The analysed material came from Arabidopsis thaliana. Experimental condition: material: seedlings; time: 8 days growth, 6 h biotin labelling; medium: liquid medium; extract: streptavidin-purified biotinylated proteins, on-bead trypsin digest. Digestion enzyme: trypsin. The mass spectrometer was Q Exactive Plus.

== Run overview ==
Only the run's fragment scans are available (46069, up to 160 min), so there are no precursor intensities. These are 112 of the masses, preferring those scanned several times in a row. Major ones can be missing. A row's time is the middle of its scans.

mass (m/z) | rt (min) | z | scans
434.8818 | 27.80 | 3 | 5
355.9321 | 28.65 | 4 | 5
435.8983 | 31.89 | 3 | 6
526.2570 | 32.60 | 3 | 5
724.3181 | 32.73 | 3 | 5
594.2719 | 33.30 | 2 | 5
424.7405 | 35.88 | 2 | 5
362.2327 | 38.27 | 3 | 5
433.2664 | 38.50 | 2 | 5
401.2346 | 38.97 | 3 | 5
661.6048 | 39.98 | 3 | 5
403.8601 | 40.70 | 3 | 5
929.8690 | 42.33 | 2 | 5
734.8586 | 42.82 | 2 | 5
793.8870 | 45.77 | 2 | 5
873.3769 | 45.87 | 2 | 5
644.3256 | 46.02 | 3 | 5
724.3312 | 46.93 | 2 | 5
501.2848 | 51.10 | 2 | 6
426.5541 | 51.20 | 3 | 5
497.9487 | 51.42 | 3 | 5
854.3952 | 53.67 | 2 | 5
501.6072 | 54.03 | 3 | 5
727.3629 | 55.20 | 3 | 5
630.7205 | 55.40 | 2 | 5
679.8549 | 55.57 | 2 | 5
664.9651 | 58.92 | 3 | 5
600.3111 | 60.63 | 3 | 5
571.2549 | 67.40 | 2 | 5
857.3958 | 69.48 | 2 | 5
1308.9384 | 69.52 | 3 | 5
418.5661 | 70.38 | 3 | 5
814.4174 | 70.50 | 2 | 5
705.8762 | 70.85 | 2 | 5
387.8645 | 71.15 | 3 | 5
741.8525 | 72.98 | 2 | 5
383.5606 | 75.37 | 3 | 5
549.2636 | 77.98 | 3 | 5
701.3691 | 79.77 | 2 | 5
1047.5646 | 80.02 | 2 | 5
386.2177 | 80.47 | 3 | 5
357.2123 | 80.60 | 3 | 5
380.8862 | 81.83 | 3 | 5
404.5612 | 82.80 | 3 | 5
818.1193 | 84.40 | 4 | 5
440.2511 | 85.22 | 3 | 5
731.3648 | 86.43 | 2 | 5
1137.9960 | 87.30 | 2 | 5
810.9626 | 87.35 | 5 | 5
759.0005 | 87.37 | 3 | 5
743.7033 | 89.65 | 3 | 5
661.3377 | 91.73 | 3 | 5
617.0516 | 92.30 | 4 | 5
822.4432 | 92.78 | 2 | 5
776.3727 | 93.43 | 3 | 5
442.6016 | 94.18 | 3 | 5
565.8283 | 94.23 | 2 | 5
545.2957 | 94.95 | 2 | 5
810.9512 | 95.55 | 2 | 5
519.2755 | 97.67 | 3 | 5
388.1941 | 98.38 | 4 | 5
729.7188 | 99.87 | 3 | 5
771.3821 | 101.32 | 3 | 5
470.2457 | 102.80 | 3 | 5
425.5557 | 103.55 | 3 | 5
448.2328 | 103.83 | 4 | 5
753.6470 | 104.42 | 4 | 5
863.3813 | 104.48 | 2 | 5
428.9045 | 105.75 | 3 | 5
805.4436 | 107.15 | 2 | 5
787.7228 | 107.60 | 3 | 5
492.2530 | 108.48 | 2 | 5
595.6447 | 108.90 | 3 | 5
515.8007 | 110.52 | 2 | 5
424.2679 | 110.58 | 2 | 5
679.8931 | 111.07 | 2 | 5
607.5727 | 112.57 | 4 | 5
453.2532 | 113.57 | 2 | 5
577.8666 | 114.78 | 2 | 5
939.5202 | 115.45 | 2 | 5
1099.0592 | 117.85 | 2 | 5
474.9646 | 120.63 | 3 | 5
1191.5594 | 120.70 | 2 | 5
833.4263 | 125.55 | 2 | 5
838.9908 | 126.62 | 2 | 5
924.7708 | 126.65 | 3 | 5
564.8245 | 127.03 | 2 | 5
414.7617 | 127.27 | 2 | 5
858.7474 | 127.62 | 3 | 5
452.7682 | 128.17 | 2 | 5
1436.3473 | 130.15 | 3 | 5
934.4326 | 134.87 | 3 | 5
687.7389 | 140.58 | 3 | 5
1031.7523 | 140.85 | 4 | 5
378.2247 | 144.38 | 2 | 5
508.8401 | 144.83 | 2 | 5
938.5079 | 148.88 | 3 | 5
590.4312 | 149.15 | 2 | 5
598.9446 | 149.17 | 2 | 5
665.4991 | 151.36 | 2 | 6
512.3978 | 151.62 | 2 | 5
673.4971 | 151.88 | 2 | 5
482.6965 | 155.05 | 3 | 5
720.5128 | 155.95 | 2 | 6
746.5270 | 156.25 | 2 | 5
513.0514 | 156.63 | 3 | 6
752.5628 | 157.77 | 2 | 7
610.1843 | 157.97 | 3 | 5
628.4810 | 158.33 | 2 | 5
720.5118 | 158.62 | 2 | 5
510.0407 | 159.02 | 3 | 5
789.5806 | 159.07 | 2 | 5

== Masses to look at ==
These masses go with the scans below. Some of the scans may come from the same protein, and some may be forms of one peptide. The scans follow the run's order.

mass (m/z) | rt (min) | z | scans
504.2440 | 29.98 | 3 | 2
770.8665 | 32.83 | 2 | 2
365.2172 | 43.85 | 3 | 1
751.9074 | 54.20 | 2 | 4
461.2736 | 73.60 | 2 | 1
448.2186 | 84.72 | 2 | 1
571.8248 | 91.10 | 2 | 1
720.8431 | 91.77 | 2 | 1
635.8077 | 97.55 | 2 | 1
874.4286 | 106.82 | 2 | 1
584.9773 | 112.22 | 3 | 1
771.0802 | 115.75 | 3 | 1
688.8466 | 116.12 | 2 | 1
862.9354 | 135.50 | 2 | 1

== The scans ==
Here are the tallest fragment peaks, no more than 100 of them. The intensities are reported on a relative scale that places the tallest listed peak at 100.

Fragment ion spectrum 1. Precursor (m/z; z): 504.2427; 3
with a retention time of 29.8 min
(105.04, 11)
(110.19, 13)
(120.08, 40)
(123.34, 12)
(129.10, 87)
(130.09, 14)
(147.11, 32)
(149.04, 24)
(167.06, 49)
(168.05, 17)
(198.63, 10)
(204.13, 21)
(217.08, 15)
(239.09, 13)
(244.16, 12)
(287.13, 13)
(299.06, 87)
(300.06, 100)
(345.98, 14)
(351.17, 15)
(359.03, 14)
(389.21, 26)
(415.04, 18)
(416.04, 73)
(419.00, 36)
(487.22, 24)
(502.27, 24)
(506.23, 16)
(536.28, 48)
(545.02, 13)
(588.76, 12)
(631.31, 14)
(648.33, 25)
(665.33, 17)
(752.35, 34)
Peak labels: 129.10 (y1-H2O) | 536.28 (y5) | 120.08 (F immonium) | 752.35 (y7) | 147.11 (y1) | 389.21 (y4) | 502.27 (b5) | 204.13 (y2) | 665.33 (y6) | 631.31 (b6) | 130.09 (y1-NH3)
Top candidate: KGSTQEQSEFGQGK (0.99)
Protein: Protein RRP6-like 2 (RRP6L2, A9LLI7)

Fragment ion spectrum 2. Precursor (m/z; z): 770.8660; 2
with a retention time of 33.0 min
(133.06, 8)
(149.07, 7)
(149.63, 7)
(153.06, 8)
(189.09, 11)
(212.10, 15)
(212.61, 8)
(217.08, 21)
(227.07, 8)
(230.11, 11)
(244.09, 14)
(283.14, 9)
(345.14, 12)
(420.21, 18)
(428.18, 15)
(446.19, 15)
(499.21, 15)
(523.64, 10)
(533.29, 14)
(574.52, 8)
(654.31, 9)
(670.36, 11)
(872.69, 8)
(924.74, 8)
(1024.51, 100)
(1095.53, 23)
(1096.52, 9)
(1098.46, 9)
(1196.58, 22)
Peak labels: 1024.51 (y9) | 1095.53 (y10) | 1196.58 (y11) | 217.08 (b2) | 420.21 (y4) | 428.18 (b4-H2O) | 499.21 (b5-H2O) | 446.19 (b4) | 212.10 (int QT-H2O) | 533.29 (y5) | 345.14 (b3) | 670.36 (y6) | 189.09 (a2) | 230.11 (int QT) | 654.31 (y12-NH3++)
Top candidate: SEQTAPEQHIGESK (0.99)
Protein: Flocculation protein (DUF1296) (At3g07660, Q0WUY5)

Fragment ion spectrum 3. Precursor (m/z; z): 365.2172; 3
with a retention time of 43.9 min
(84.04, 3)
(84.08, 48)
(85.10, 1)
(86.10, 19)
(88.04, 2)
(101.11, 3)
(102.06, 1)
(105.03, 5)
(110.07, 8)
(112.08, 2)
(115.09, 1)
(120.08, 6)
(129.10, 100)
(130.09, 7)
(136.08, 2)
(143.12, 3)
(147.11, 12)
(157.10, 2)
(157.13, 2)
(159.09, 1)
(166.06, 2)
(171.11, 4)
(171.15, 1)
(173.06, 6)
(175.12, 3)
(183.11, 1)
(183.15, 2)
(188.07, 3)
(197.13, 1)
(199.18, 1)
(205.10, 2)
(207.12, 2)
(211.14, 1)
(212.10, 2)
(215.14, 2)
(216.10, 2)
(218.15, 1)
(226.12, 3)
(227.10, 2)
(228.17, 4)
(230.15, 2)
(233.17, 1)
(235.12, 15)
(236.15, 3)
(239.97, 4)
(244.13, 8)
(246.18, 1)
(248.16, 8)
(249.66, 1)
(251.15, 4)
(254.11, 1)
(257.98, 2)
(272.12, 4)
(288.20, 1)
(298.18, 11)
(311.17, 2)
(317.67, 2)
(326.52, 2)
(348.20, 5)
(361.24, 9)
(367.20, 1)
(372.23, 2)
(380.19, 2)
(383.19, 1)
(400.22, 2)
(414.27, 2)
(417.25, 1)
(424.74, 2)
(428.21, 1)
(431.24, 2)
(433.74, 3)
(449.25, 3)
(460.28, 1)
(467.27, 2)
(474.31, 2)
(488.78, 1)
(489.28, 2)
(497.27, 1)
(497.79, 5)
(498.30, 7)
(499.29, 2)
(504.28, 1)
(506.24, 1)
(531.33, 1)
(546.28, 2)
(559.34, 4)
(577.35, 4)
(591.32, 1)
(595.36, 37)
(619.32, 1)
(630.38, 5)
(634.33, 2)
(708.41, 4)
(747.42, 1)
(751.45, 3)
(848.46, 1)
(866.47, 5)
Peak labels: 129.10 (y1-H2O) | 84.08 (K-NH3 immonium) | 595.36 (y5) | 86.10 (L/I immonium) | 147.11 (y1) | 298.18 (y5++) | 361.24 (y3) | 110.07 (H immonium) | 248.16 (y2) | 498.30 (y4) | 130.09 (y1-NH3) | 866.47 (y8) | 497.79 (y9++) | 348.20 (int PHL) | 272.12 (int DGV) | 577.35 (y5-H2O) | 228.17 (b2) | 449.25 (int PHLT) | 751.45 (y7) | 433.74 (y8++) | 101.11 (K immonium) | 499.29 (b5) | 400.22 (b4) | 372.23 (a4) | 230.15 (y2-H2O) | 88.04 (D immonium) | 489.28 (y9-NH3++) | 424.74 (y8-H2O++) | 367.20 (b7++) | 249.66 (y4++) | 383.19 (b4-NH3) | 211.14 (b2-NH3) | 488.78 (y9-H2O++) | 848.46 (y8-H2O)
Top candidate: VKDGVPHLTK (0.99)
Protein: D-3-phosphoglycerate dehydrogenase 1, chloroplastic (PGDH1, O49485)

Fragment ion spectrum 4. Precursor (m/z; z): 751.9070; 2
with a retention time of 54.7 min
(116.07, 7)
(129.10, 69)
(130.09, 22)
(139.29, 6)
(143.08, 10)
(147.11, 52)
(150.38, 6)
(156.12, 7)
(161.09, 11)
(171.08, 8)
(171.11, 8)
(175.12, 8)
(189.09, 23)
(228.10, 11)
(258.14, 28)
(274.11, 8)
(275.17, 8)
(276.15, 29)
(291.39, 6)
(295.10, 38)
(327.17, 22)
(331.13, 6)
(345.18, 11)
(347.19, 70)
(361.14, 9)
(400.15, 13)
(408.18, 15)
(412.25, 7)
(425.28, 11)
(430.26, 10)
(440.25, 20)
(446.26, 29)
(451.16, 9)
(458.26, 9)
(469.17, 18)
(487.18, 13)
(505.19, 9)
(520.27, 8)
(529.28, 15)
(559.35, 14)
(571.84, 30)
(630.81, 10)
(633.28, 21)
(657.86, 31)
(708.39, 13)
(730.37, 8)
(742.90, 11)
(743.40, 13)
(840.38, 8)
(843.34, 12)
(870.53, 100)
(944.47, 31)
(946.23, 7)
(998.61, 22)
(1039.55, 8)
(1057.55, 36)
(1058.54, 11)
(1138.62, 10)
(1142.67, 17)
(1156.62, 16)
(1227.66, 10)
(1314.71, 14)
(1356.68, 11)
Peak labels: 870.53 (y8) | 347.19 (y3) | 129.10 (y1-H2O) | 147.11 (y1) | 1057.55 (b11) | 657.86 (y13++) | 944.47 (b10) | 571.84 (y11++) | 276.15 (y2) | 446.26 (y4) | 258.14 (y2-H2O) | 189.09 (b2) | 130.09 (y1-NH3) | 998.61 (y9) | 633.28 (b7) | 1142.67 (y11) | 1156.62 (b12) | 529.28 (b11++) | 1314.71 (y13) | 559.35 (y5) | 487.18 (b6-H2O) | 708.39 (y14++) | 400.15 (b5-H2O) | 743.40 (p-H2O++ iso1) | 742.90 (p-H2O++) | 228.10 (b3-H2O) | 1356.68 (b14) | 161.09 (a2) | 425.28 (int PTIL) | 1227.66 (b13) | 505.19 (b6) | 361.14 (b4) | 1039.55 (b11-H2O) | 520.27 (b11-H2O++) | 171.11 (int VA) | 171.08 (b2-H2O) | 331.13 (int TGDG)
Top candidate: STGDGSKPTILVAEK (0.99)
Protein: D-3-phosphoglycerate dehydrogenase 1, chloroplastic (PGDH1, O49485)

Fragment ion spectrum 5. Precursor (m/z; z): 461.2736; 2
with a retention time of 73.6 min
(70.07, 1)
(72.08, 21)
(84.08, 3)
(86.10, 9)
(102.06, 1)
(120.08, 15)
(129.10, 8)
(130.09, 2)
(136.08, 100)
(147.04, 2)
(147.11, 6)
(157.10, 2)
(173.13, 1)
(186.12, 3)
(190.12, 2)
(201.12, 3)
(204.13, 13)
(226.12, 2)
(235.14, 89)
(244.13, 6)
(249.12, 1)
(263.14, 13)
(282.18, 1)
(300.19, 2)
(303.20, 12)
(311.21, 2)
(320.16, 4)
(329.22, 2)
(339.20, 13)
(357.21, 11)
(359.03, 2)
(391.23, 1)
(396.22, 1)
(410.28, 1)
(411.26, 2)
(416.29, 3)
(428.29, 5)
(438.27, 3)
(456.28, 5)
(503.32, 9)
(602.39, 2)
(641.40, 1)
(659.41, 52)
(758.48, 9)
Peak labels: 136.08 (Y immonium) | 235.14 (a2) | 659.41 (y7) | 72.08 (V immonium) | 204.13 (y2) | 263.14 (b2) | 303.20 (y3) | 357.21 (int GVSL) | 503.32 (y5) | 86.10 (L/I immonium) | 758.48 (y8) | 129.10 (y1-H2O) | 244.13 (int GVS) | 147.11 (y1) | 320.16 (b3) | 416.29 (y4) | 84.08 (K-NH3 immonium) | 201.12 (int SL) | 186.12 (y2-H2O) | 130.09 (y1-NH3) | 157.10 (int VG) | 226.12 (int GVS-H2O) | 300.19 (int VSL) | 602.39 (y6) | 173.13 (int SL-CO) | 641.40 (y7-H2O) | 282.18 (int VSL-H2O)
Top candidate: YVGVSLVGK (0.99)
Protein: D-3-phosphoglycerate dehydrogenase 1, chloroplastic (PGDH1, O49485) (or a close relative)

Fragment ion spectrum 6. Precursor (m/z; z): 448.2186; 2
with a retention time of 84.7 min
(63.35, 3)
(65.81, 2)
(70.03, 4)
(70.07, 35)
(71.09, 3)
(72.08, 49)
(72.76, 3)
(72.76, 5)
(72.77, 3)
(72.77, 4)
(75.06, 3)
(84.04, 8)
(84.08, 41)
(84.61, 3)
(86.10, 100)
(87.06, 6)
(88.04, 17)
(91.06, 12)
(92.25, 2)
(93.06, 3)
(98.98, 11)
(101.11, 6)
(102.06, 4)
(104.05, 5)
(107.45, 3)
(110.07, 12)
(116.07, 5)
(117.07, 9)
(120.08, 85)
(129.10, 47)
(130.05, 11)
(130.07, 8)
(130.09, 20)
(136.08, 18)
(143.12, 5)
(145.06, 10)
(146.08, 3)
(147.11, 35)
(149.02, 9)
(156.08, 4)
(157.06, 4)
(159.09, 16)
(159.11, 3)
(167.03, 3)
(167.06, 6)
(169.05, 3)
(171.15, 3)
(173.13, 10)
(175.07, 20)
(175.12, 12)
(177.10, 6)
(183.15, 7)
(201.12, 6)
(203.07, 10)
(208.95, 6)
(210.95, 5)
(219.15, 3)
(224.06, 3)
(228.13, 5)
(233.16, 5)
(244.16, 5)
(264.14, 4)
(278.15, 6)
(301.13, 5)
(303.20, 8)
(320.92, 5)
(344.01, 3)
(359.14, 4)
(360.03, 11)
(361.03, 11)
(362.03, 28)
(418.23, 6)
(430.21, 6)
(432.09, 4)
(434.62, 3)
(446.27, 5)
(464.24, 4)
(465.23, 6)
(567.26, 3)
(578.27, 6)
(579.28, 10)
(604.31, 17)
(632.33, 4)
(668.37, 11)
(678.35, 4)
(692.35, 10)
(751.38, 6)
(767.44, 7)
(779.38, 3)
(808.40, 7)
Peak labels: 120.08 (F immonium) | 72.08 (V immonium) | 129.10 (y1-H2O) | 84.08 (K-NH3 immonium) | 147.11 (y1) | 130.09 (y1-NH3) | 88.04 (D immonium) | 604.31 (y5) | 159.09 (W immonium) | 145.06 (b2) | 117.07 (a2) | 303.20 (y3) | 808.40 (y7) | 751.38 (y6) | 101.11 (K immonium) | 418.23 (y4) | 359.14 (int WDG)
Top candidate: SGFWDGVK (0.99)
Protein: Protein MOR1 (MOR1, Q94FN2)

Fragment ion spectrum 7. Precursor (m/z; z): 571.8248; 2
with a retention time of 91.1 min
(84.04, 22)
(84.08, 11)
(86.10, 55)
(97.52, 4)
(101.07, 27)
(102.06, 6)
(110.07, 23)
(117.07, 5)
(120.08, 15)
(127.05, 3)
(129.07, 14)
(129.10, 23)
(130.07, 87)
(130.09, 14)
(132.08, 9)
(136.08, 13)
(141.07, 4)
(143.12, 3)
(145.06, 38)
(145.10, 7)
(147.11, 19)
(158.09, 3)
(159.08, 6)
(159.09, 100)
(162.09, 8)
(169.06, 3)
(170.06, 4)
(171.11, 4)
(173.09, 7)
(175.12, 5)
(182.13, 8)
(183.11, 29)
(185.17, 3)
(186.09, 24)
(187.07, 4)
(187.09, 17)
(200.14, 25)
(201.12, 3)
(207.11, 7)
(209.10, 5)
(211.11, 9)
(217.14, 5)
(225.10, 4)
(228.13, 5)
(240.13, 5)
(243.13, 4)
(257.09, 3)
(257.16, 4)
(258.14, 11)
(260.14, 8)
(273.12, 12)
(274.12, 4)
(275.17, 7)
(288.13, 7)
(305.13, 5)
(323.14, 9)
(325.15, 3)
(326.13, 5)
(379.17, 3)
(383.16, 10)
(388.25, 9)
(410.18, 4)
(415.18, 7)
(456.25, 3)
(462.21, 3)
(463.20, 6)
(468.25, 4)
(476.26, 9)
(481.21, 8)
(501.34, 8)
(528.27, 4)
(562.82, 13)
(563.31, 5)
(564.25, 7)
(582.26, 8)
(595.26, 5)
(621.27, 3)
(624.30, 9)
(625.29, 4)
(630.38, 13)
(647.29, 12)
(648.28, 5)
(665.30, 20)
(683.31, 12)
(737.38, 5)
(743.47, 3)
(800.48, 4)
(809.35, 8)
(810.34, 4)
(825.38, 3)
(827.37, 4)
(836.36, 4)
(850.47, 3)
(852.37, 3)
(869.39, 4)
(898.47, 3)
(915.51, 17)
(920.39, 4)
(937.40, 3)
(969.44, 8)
Peak labels: 86.10 (L/I immonium) | 101.07 (a1) | 200.14 (a2) | 129.10 (y1-H2O) | 84.04 (E-H2O immonium) | 147.11 (y1) | 915.51 (y8) | 130.09 (y1-NH3) | 630.38 (y5) | 562.82 (p-H2O++) | 84.08 (K-NH3 immonium) | 258.14 (y2-NH3) | 383.16 (b4-NH3) | 388.25 (y3) | 211.11 (b2-NH3) | 624.30 (b6-H2O) | 501.34 (y4) | 415.18 (int DGLE) | 275.17 (y2) | 102.06 (E immonium) | 563.31 (p-NH3++) | 228.13 (b2) | 326.13 (b3-NH3) | 737.38 (b7-H2O) | 800.48 (y7) | 257.16 (y2-H2O) | 625.29 (b6-NH3) | 743.47 (y6) | 325.15 (b3-H2O) | 850.47 (b8-H2O)
Top candidate: QVDGLEILQK (0.99)
Protein: Protein MOR1 (MOR1, Q94FN2)

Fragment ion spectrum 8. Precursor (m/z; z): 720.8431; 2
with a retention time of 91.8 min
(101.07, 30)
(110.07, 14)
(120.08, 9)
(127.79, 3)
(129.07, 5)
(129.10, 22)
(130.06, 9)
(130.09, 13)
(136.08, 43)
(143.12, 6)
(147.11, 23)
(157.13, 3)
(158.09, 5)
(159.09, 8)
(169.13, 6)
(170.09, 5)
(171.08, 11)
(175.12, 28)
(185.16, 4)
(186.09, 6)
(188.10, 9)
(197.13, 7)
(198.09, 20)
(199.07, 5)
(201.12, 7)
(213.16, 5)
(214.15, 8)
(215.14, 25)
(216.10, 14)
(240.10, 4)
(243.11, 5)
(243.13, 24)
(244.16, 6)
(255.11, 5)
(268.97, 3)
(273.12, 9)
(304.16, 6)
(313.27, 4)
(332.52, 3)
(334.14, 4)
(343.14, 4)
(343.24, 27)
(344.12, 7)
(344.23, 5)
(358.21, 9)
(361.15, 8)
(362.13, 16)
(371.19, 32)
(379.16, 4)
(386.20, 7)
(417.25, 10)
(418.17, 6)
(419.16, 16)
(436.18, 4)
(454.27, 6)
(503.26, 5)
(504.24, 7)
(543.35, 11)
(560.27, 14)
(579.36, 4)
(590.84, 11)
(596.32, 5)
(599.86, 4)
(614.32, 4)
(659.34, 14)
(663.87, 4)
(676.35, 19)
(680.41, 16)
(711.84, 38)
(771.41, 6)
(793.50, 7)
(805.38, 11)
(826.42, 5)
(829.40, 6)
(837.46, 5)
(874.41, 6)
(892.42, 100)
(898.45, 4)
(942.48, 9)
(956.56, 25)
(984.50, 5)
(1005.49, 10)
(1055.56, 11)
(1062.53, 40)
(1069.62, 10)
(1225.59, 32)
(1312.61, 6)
Peak labels: 892.42 (y7) | 136.08 (Y immonium) | 1062.53 (y9) | 711.84 (p-H2O++) | 1225.59 (y10) | 101.07 (a1) | 175.12 (y1) | 198.09 (b2-H2O) | 676.35 (y5) | 362.13 (b3-NH3) | 419.16 (b4-NH3) | 216.10 (b2) | 805.38 (y6) | 1005.49 (y8) | 417.25 (y3) | 188.10 (a2) | 361.15 (b3-H2O) | 201.12 (int IS) | 1312.61 (y11) | 418.17 (b4-H2O) | 874.41 (y7-H2O) | 304.16 (y2) | 503.26 (y8++) | 199.07 (b2-NH3) | 158.09 (y1-NH3) | 379.16 (b3) | 436.18 (b4)
Top candidate: QSYGISEQMLER (0.99)
Protein: Protein MOR1 (MOR1, Q94FN2)
Probably co-isolated: LEQIYLHSLPVK (2+), giving 147.11 (y1) | 243.13 (b2) | 343.24 (y3) | 371.19 (b3) | 543.35 (y5) | 680.41 (y6) | 793.50 (y7) | 956.56 (y8)

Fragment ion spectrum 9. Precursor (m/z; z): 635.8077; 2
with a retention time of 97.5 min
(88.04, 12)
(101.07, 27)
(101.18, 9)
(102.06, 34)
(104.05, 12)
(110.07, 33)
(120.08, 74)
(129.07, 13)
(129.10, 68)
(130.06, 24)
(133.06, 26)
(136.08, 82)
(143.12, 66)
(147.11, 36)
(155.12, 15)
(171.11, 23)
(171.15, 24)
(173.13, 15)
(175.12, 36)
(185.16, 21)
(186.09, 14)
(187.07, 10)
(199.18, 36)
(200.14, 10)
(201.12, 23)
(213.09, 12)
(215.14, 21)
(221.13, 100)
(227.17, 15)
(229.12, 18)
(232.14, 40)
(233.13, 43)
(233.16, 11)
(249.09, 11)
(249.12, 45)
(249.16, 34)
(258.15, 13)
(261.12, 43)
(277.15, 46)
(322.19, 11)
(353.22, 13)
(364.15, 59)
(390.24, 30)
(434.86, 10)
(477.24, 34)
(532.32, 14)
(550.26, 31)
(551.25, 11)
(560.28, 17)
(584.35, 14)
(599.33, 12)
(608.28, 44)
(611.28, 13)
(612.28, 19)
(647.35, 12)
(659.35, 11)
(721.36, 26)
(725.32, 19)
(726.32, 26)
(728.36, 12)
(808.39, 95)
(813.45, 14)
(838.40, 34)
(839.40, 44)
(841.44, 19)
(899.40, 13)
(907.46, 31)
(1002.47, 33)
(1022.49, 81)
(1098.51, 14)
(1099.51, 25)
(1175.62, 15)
Peak labels: 221.13 (a2) | 808.39 (y8) | 1022.49 (y10) | 120.08 (F immonium) | 364.15 (b3) | 249.12 (b2) | 608.28 (y6) | 175.12 (y1) | 477.24 (y5) | 907.46 (y9) | 721.36 (y7) | 104.05 (M immonium) | 88.04 (D immonium)
Top candidate: TFDVSLMGASSR (0.99)
Protein: Protein MOR1 (MOR1, Q94FN2)
Probably co-isolated: GIPYLNTYDGR (2+), giving 171.11 (b2) | 232.14 (y2) | 611.28 (y5) | 725.32 (y6) | 838.40 (y7) | 1098.51 (y9)

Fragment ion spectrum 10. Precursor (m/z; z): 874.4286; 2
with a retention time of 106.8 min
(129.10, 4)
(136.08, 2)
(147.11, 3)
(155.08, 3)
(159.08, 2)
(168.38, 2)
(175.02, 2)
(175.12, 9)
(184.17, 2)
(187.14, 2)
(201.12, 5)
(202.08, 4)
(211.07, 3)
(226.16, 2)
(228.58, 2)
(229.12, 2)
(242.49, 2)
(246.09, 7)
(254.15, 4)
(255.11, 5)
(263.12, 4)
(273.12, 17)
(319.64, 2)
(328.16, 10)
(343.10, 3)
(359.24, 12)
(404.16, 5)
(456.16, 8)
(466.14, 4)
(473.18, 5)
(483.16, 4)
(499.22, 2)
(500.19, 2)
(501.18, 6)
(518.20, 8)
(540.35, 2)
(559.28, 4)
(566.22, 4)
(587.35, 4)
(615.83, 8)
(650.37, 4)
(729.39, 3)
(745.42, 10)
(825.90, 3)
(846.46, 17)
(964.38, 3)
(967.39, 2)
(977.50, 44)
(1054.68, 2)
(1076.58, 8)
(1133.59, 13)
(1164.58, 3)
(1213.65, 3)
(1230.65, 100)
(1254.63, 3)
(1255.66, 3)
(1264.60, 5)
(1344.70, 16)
Peak labels: 1230.65 (y12) | 977.50 (y9) | 273.12 (b3) | 846.46 (y8) | 1344.70 (y13) | 1133.59 (y11) | 359.24 (y3) | 745.42 (y7) | 175.12 (y1) | 615.83 (y12++) | 1076.58 (y10) | 518.20 (b5) | 246.09 (int NM) | 501.18 (b5-NH3) | 255.11 (b3-H2O) | 404.16 (b4) | 201.12 (int LD-CO) | 202.08 (int SN) | 254.15 (int PGV) | 587.35 (y5) | 155.08 (int PG) | 229.12 (int LD) | 500.19 (b5-H2O) | 159.08 (b2)
Top candidate: ASNMNPGVMTGTLDAIR (0.99)
Protein: Protein MOR1 (MOR1, Q94FN2)

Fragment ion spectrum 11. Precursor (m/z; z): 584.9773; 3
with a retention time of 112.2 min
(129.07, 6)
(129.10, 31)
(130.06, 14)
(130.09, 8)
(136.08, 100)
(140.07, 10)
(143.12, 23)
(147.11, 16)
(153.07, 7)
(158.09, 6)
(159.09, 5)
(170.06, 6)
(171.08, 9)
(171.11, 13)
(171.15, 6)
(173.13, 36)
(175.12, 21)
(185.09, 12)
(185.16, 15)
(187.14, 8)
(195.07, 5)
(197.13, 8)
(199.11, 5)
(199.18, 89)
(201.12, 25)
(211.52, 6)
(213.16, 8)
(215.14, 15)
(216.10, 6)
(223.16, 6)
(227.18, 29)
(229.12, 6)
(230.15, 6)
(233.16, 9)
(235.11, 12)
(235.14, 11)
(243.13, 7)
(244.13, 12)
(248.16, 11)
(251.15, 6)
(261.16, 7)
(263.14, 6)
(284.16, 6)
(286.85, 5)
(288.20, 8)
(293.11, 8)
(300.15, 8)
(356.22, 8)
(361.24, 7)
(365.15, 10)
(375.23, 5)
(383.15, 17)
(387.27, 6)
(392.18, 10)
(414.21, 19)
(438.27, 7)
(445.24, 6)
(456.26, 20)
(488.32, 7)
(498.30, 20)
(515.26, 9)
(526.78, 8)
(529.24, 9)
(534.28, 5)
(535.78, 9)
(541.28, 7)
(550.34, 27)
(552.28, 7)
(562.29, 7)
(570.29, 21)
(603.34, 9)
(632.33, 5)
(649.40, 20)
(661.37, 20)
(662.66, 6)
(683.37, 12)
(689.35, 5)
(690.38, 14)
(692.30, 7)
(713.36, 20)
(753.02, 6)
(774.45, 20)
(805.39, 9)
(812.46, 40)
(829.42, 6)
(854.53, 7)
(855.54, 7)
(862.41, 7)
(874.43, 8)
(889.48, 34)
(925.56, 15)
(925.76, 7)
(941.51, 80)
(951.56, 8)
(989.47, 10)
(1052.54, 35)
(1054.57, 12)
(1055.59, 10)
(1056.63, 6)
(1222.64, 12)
Peak labels: 136.08 (Y immonium) | 1052.54 (y8) | 889.48 (y7) | 129.10 (y1-H2O) | 570.29 (b6-H2O) | 498.30 (y4) | 774.45 (y6) | 661.37 (y5) | 147.11 (y1) | 1222.64 (y10) | 683.37 (b7-H2O) | 248.16 (y2) | 392.18 (int LYD) | 529.24 (int DLYH) | 515.26 (int YHIT) | 130.09 (y1-NH3) | 526.78 (y8++) | 361.24 (y3) | 230.15 (y2-H2O) | 445.24 (y7++)
Top candidate: QTSTIGLYDLYHITK (0.99)
Protein: Protein MOR1 (MOR1, Q94FN2)

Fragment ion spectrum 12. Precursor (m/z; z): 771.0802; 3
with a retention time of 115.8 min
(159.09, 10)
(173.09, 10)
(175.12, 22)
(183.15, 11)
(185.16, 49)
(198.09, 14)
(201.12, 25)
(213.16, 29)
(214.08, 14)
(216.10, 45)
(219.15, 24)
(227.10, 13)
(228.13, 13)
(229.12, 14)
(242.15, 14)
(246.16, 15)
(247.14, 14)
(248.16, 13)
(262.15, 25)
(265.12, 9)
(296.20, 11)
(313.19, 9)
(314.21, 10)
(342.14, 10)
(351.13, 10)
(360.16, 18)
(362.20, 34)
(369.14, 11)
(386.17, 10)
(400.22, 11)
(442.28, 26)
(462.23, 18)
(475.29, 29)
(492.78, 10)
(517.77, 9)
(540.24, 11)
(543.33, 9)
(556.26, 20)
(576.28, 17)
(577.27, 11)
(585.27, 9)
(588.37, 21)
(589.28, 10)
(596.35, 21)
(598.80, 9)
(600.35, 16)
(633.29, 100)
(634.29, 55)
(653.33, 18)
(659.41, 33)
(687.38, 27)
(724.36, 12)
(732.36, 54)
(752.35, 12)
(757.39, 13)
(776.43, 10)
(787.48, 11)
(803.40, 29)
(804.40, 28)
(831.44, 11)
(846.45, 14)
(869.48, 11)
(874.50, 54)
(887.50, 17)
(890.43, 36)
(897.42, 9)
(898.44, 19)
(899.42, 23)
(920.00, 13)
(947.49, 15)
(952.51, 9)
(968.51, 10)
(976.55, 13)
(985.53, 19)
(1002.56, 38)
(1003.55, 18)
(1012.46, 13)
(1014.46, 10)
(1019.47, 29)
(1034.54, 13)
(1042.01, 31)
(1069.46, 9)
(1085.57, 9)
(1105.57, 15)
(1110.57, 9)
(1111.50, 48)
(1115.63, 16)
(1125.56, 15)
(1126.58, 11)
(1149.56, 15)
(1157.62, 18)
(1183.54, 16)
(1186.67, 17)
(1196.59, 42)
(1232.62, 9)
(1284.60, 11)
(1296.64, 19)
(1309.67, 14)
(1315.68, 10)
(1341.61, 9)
Peak labels: 874.50 (y8) | 1196.59 (b12) | 1002.56 (y9) | 362.20 (y3) | 659.41 (y6) | 475.29 (y4) | 588.37 (y5) | 985.53 (y9-NH3) | 360.16 (b4) | 1186.67 (y11) | 1115.63 (y10) | 1125.56 (b11) | 1309.67 (b13) | 214.08 (b3-H2O) | 920.00 (y17++) | 248.16 (y2) | 1012.46 (b10) | 976.55 (y18++) | 400.22 (int AIQS) | 869.48 (y16++) | 342.14 (b4-H2O) | 492.78 (y9-H2O++) | 173.09 (y3-NH3++) | 776.43 (y14++) | 313.19 (int AIQ) | 598.80 (b12++)
Top candidate: GSSQITSVHDIAIQSQALLNTK (0.99)
Protein: Protein MOR1 (MOR1, Q94FN2)

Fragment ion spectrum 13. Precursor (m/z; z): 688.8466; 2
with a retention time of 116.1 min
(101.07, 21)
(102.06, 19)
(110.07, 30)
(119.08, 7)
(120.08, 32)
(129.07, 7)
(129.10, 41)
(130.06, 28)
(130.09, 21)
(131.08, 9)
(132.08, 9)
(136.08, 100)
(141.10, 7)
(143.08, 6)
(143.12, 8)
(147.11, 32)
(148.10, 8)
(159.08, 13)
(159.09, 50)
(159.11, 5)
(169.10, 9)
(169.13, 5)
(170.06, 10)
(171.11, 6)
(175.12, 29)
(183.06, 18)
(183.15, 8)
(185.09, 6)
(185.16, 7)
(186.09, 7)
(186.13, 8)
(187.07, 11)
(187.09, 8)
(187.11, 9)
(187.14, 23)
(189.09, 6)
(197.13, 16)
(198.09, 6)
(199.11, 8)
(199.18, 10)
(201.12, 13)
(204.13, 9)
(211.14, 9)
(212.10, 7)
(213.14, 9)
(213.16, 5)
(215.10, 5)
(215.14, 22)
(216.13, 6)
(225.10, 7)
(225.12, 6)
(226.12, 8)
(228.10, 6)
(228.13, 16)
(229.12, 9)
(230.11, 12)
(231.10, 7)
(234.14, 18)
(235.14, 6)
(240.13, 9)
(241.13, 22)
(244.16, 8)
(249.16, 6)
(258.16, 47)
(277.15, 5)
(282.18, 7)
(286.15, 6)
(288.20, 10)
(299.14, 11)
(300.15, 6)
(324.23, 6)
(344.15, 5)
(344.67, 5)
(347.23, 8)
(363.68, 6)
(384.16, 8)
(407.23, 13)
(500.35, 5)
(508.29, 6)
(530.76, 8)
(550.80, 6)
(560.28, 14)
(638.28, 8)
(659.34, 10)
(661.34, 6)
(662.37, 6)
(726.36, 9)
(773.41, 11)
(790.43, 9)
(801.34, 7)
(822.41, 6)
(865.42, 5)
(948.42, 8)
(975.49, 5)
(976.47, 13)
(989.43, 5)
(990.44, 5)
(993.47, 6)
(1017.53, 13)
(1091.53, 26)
Peak labels: 159.09 (W immonium) | 258.16 (a2) | 129.10 (y1-H2O) | 147.11 (y1) | 1091.53 (y9) | 101.07 (Q immonium) | 130.09 (y1-NH3) | 234.14 (y2) | 790.43 (y7) | 347.23 (y3) | 662.37 (y6) | 286.15 (b2) | 216.13 (y2-H2O)
Top candidate: WVDWQTDVLSK (0.99)
Protein: SIT4 phosphatase-associated family protein (At1g30470, F4I6B2)

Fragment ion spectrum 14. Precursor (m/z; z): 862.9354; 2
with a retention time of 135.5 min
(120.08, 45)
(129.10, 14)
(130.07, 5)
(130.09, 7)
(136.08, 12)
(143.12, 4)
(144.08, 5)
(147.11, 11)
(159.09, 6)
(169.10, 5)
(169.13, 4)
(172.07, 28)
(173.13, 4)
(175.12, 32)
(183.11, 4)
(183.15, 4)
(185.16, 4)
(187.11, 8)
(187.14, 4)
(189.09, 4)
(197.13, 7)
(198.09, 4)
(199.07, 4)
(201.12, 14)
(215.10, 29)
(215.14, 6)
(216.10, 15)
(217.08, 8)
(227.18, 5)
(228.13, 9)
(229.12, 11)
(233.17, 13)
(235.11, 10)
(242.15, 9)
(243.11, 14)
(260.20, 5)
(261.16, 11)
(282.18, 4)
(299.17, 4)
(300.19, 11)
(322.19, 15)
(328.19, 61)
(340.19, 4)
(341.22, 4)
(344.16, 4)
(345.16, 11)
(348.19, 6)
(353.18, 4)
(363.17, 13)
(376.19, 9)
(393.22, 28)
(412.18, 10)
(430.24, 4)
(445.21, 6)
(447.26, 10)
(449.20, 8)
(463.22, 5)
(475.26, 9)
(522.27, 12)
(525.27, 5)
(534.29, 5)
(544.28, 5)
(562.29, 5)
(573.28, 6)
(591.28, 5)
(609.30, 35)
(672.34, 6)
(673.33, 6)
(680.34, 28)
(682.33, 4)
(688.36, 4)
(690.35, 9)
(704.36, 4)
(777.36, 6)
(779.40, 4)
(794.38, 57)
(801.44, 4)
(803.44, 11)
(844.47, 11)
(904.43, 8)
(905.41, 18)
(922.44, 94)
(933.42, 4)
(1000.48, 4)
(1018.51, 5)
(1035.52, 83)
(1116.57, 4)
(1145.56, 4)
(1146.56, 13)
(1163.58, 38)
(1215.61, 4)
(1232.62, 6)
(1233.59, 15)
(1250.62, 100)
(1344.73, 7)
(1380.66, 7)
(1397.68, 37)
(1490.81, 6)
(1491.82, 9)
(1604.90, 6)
Peak labels: 1250.62 (y11) | 922.44 (y8) | 1035.52 (y9) | 328.19 (b3) | 794.38 (y7) | 120.08 (F immonium) | 1163.58 (y10) | 1397.68 (y12) | 609.30 (y5) | 175.12 (y1) | 215.10 (b2) | 680.34 (y6) | 393.22 (y3) | 905.41 (y8-NH3) | 1233.59 (y11-NH3) | 322.19 (y2) | 216.10 (int SQ) | 243.11 (int QN) | 201.12 (int DI-CO) | 233.17 (int IF-CO) | 1146.56 (y10-NH3) | 363.17 (int FSQ) | 522.27 (y4) | 261.16 (int IF) | 345.16 (int FSQ-H2O) | 803.44 (b7) | 300.19 (a3) | 229.12 (int DI) | 447.26 (a4) | 235.11 (int FS) | 690.35 (b6) | 475.26 (b4) | 242.15 (int QL) | 187.11 (a2) | 904.43 (y8-H2O) | 217.08 (int SE) | 1380.66 (y12-NH3) | 777.36 (y7-NH3) | 348.19 (int IFS) | 672.34 (b6-H2O) | 591.28 (y5-H2O) | 544.28 (b5-H2O) | 463.22 (int DIFS) | 562.29 (b5) | 534.29 (a5) | 1116.57 (b10) | 1145.56 (y10-H2O) | 199.07 (int SE-H2O) | 198.09 (int SQ-H2O) | 189.09 (int SE-CO)
Top candidate: VDIFSQLQNASEAFR (0.99)
Protein: Protein MOR1 (MOR1, Q94FN2)

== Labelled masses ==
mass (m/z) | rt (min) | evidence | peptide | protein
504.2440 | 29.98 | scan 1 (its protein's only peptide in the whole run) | KGSTQEQSEFGQGK | RRP6L2 (rests on one peptide)
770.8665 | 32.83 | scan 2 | SEQTAPEQHIGESK | Flocculation protein (DUF1296) (Q0WUY5)
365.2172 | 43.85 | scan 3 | VKDGVPHLTK | PGDH1
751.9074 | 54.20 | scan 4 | STGDGSKPTILVAEK | PGDH1
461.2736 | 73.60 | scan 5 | YVGVSLVGK | PGDH1 (or a close relative)
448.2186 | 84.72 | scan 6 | SGFWDGVK | MOR1
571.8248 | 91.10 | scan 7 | QVDGLEILQK | MOR1
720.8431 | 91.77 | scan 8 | QSYGISEQMLER | MOR1
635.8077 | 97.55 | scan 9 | TFDVSLMGASSR | MOR1
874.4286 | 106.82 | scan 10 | ASNMNPGVMTGTLDAIR | MOR1
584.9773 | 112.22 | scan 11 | QTSTIGLYDLYHITK | MOR1
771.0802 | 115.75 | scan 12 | GSSQITSVHDIAIQSQALLNTK | MOR1
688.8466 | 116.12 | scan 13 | WVDWQTDVLSK | SIT4 phosphatase-associated family protein (F4I6B2)
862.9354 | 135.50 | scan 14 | VDIFSQLQNASEAFR | MOR1

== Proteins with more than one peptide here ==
- Scans 3, 4 and 5: 3 peptides of D-3-phosphoglycerate dehydrogenase 1, chloroplastic (PGDH1, O49485). These scans cover residues 55-69, 193-201 and 508-517 of its 603 residues. 1 of the peptides could also come from a close relative.
- Scans 6, 7, 8, 9, 10, 11, 12 and 14: 8 peptides of Protein MOR1 (MOR1, Q94FN2). These scans cover residues 289-296, 1115-1136, 1188-1197, 1438-1449, 1524-1535, 1790-1804, 1809-1823 and 1888-1904 of its 1978 residues.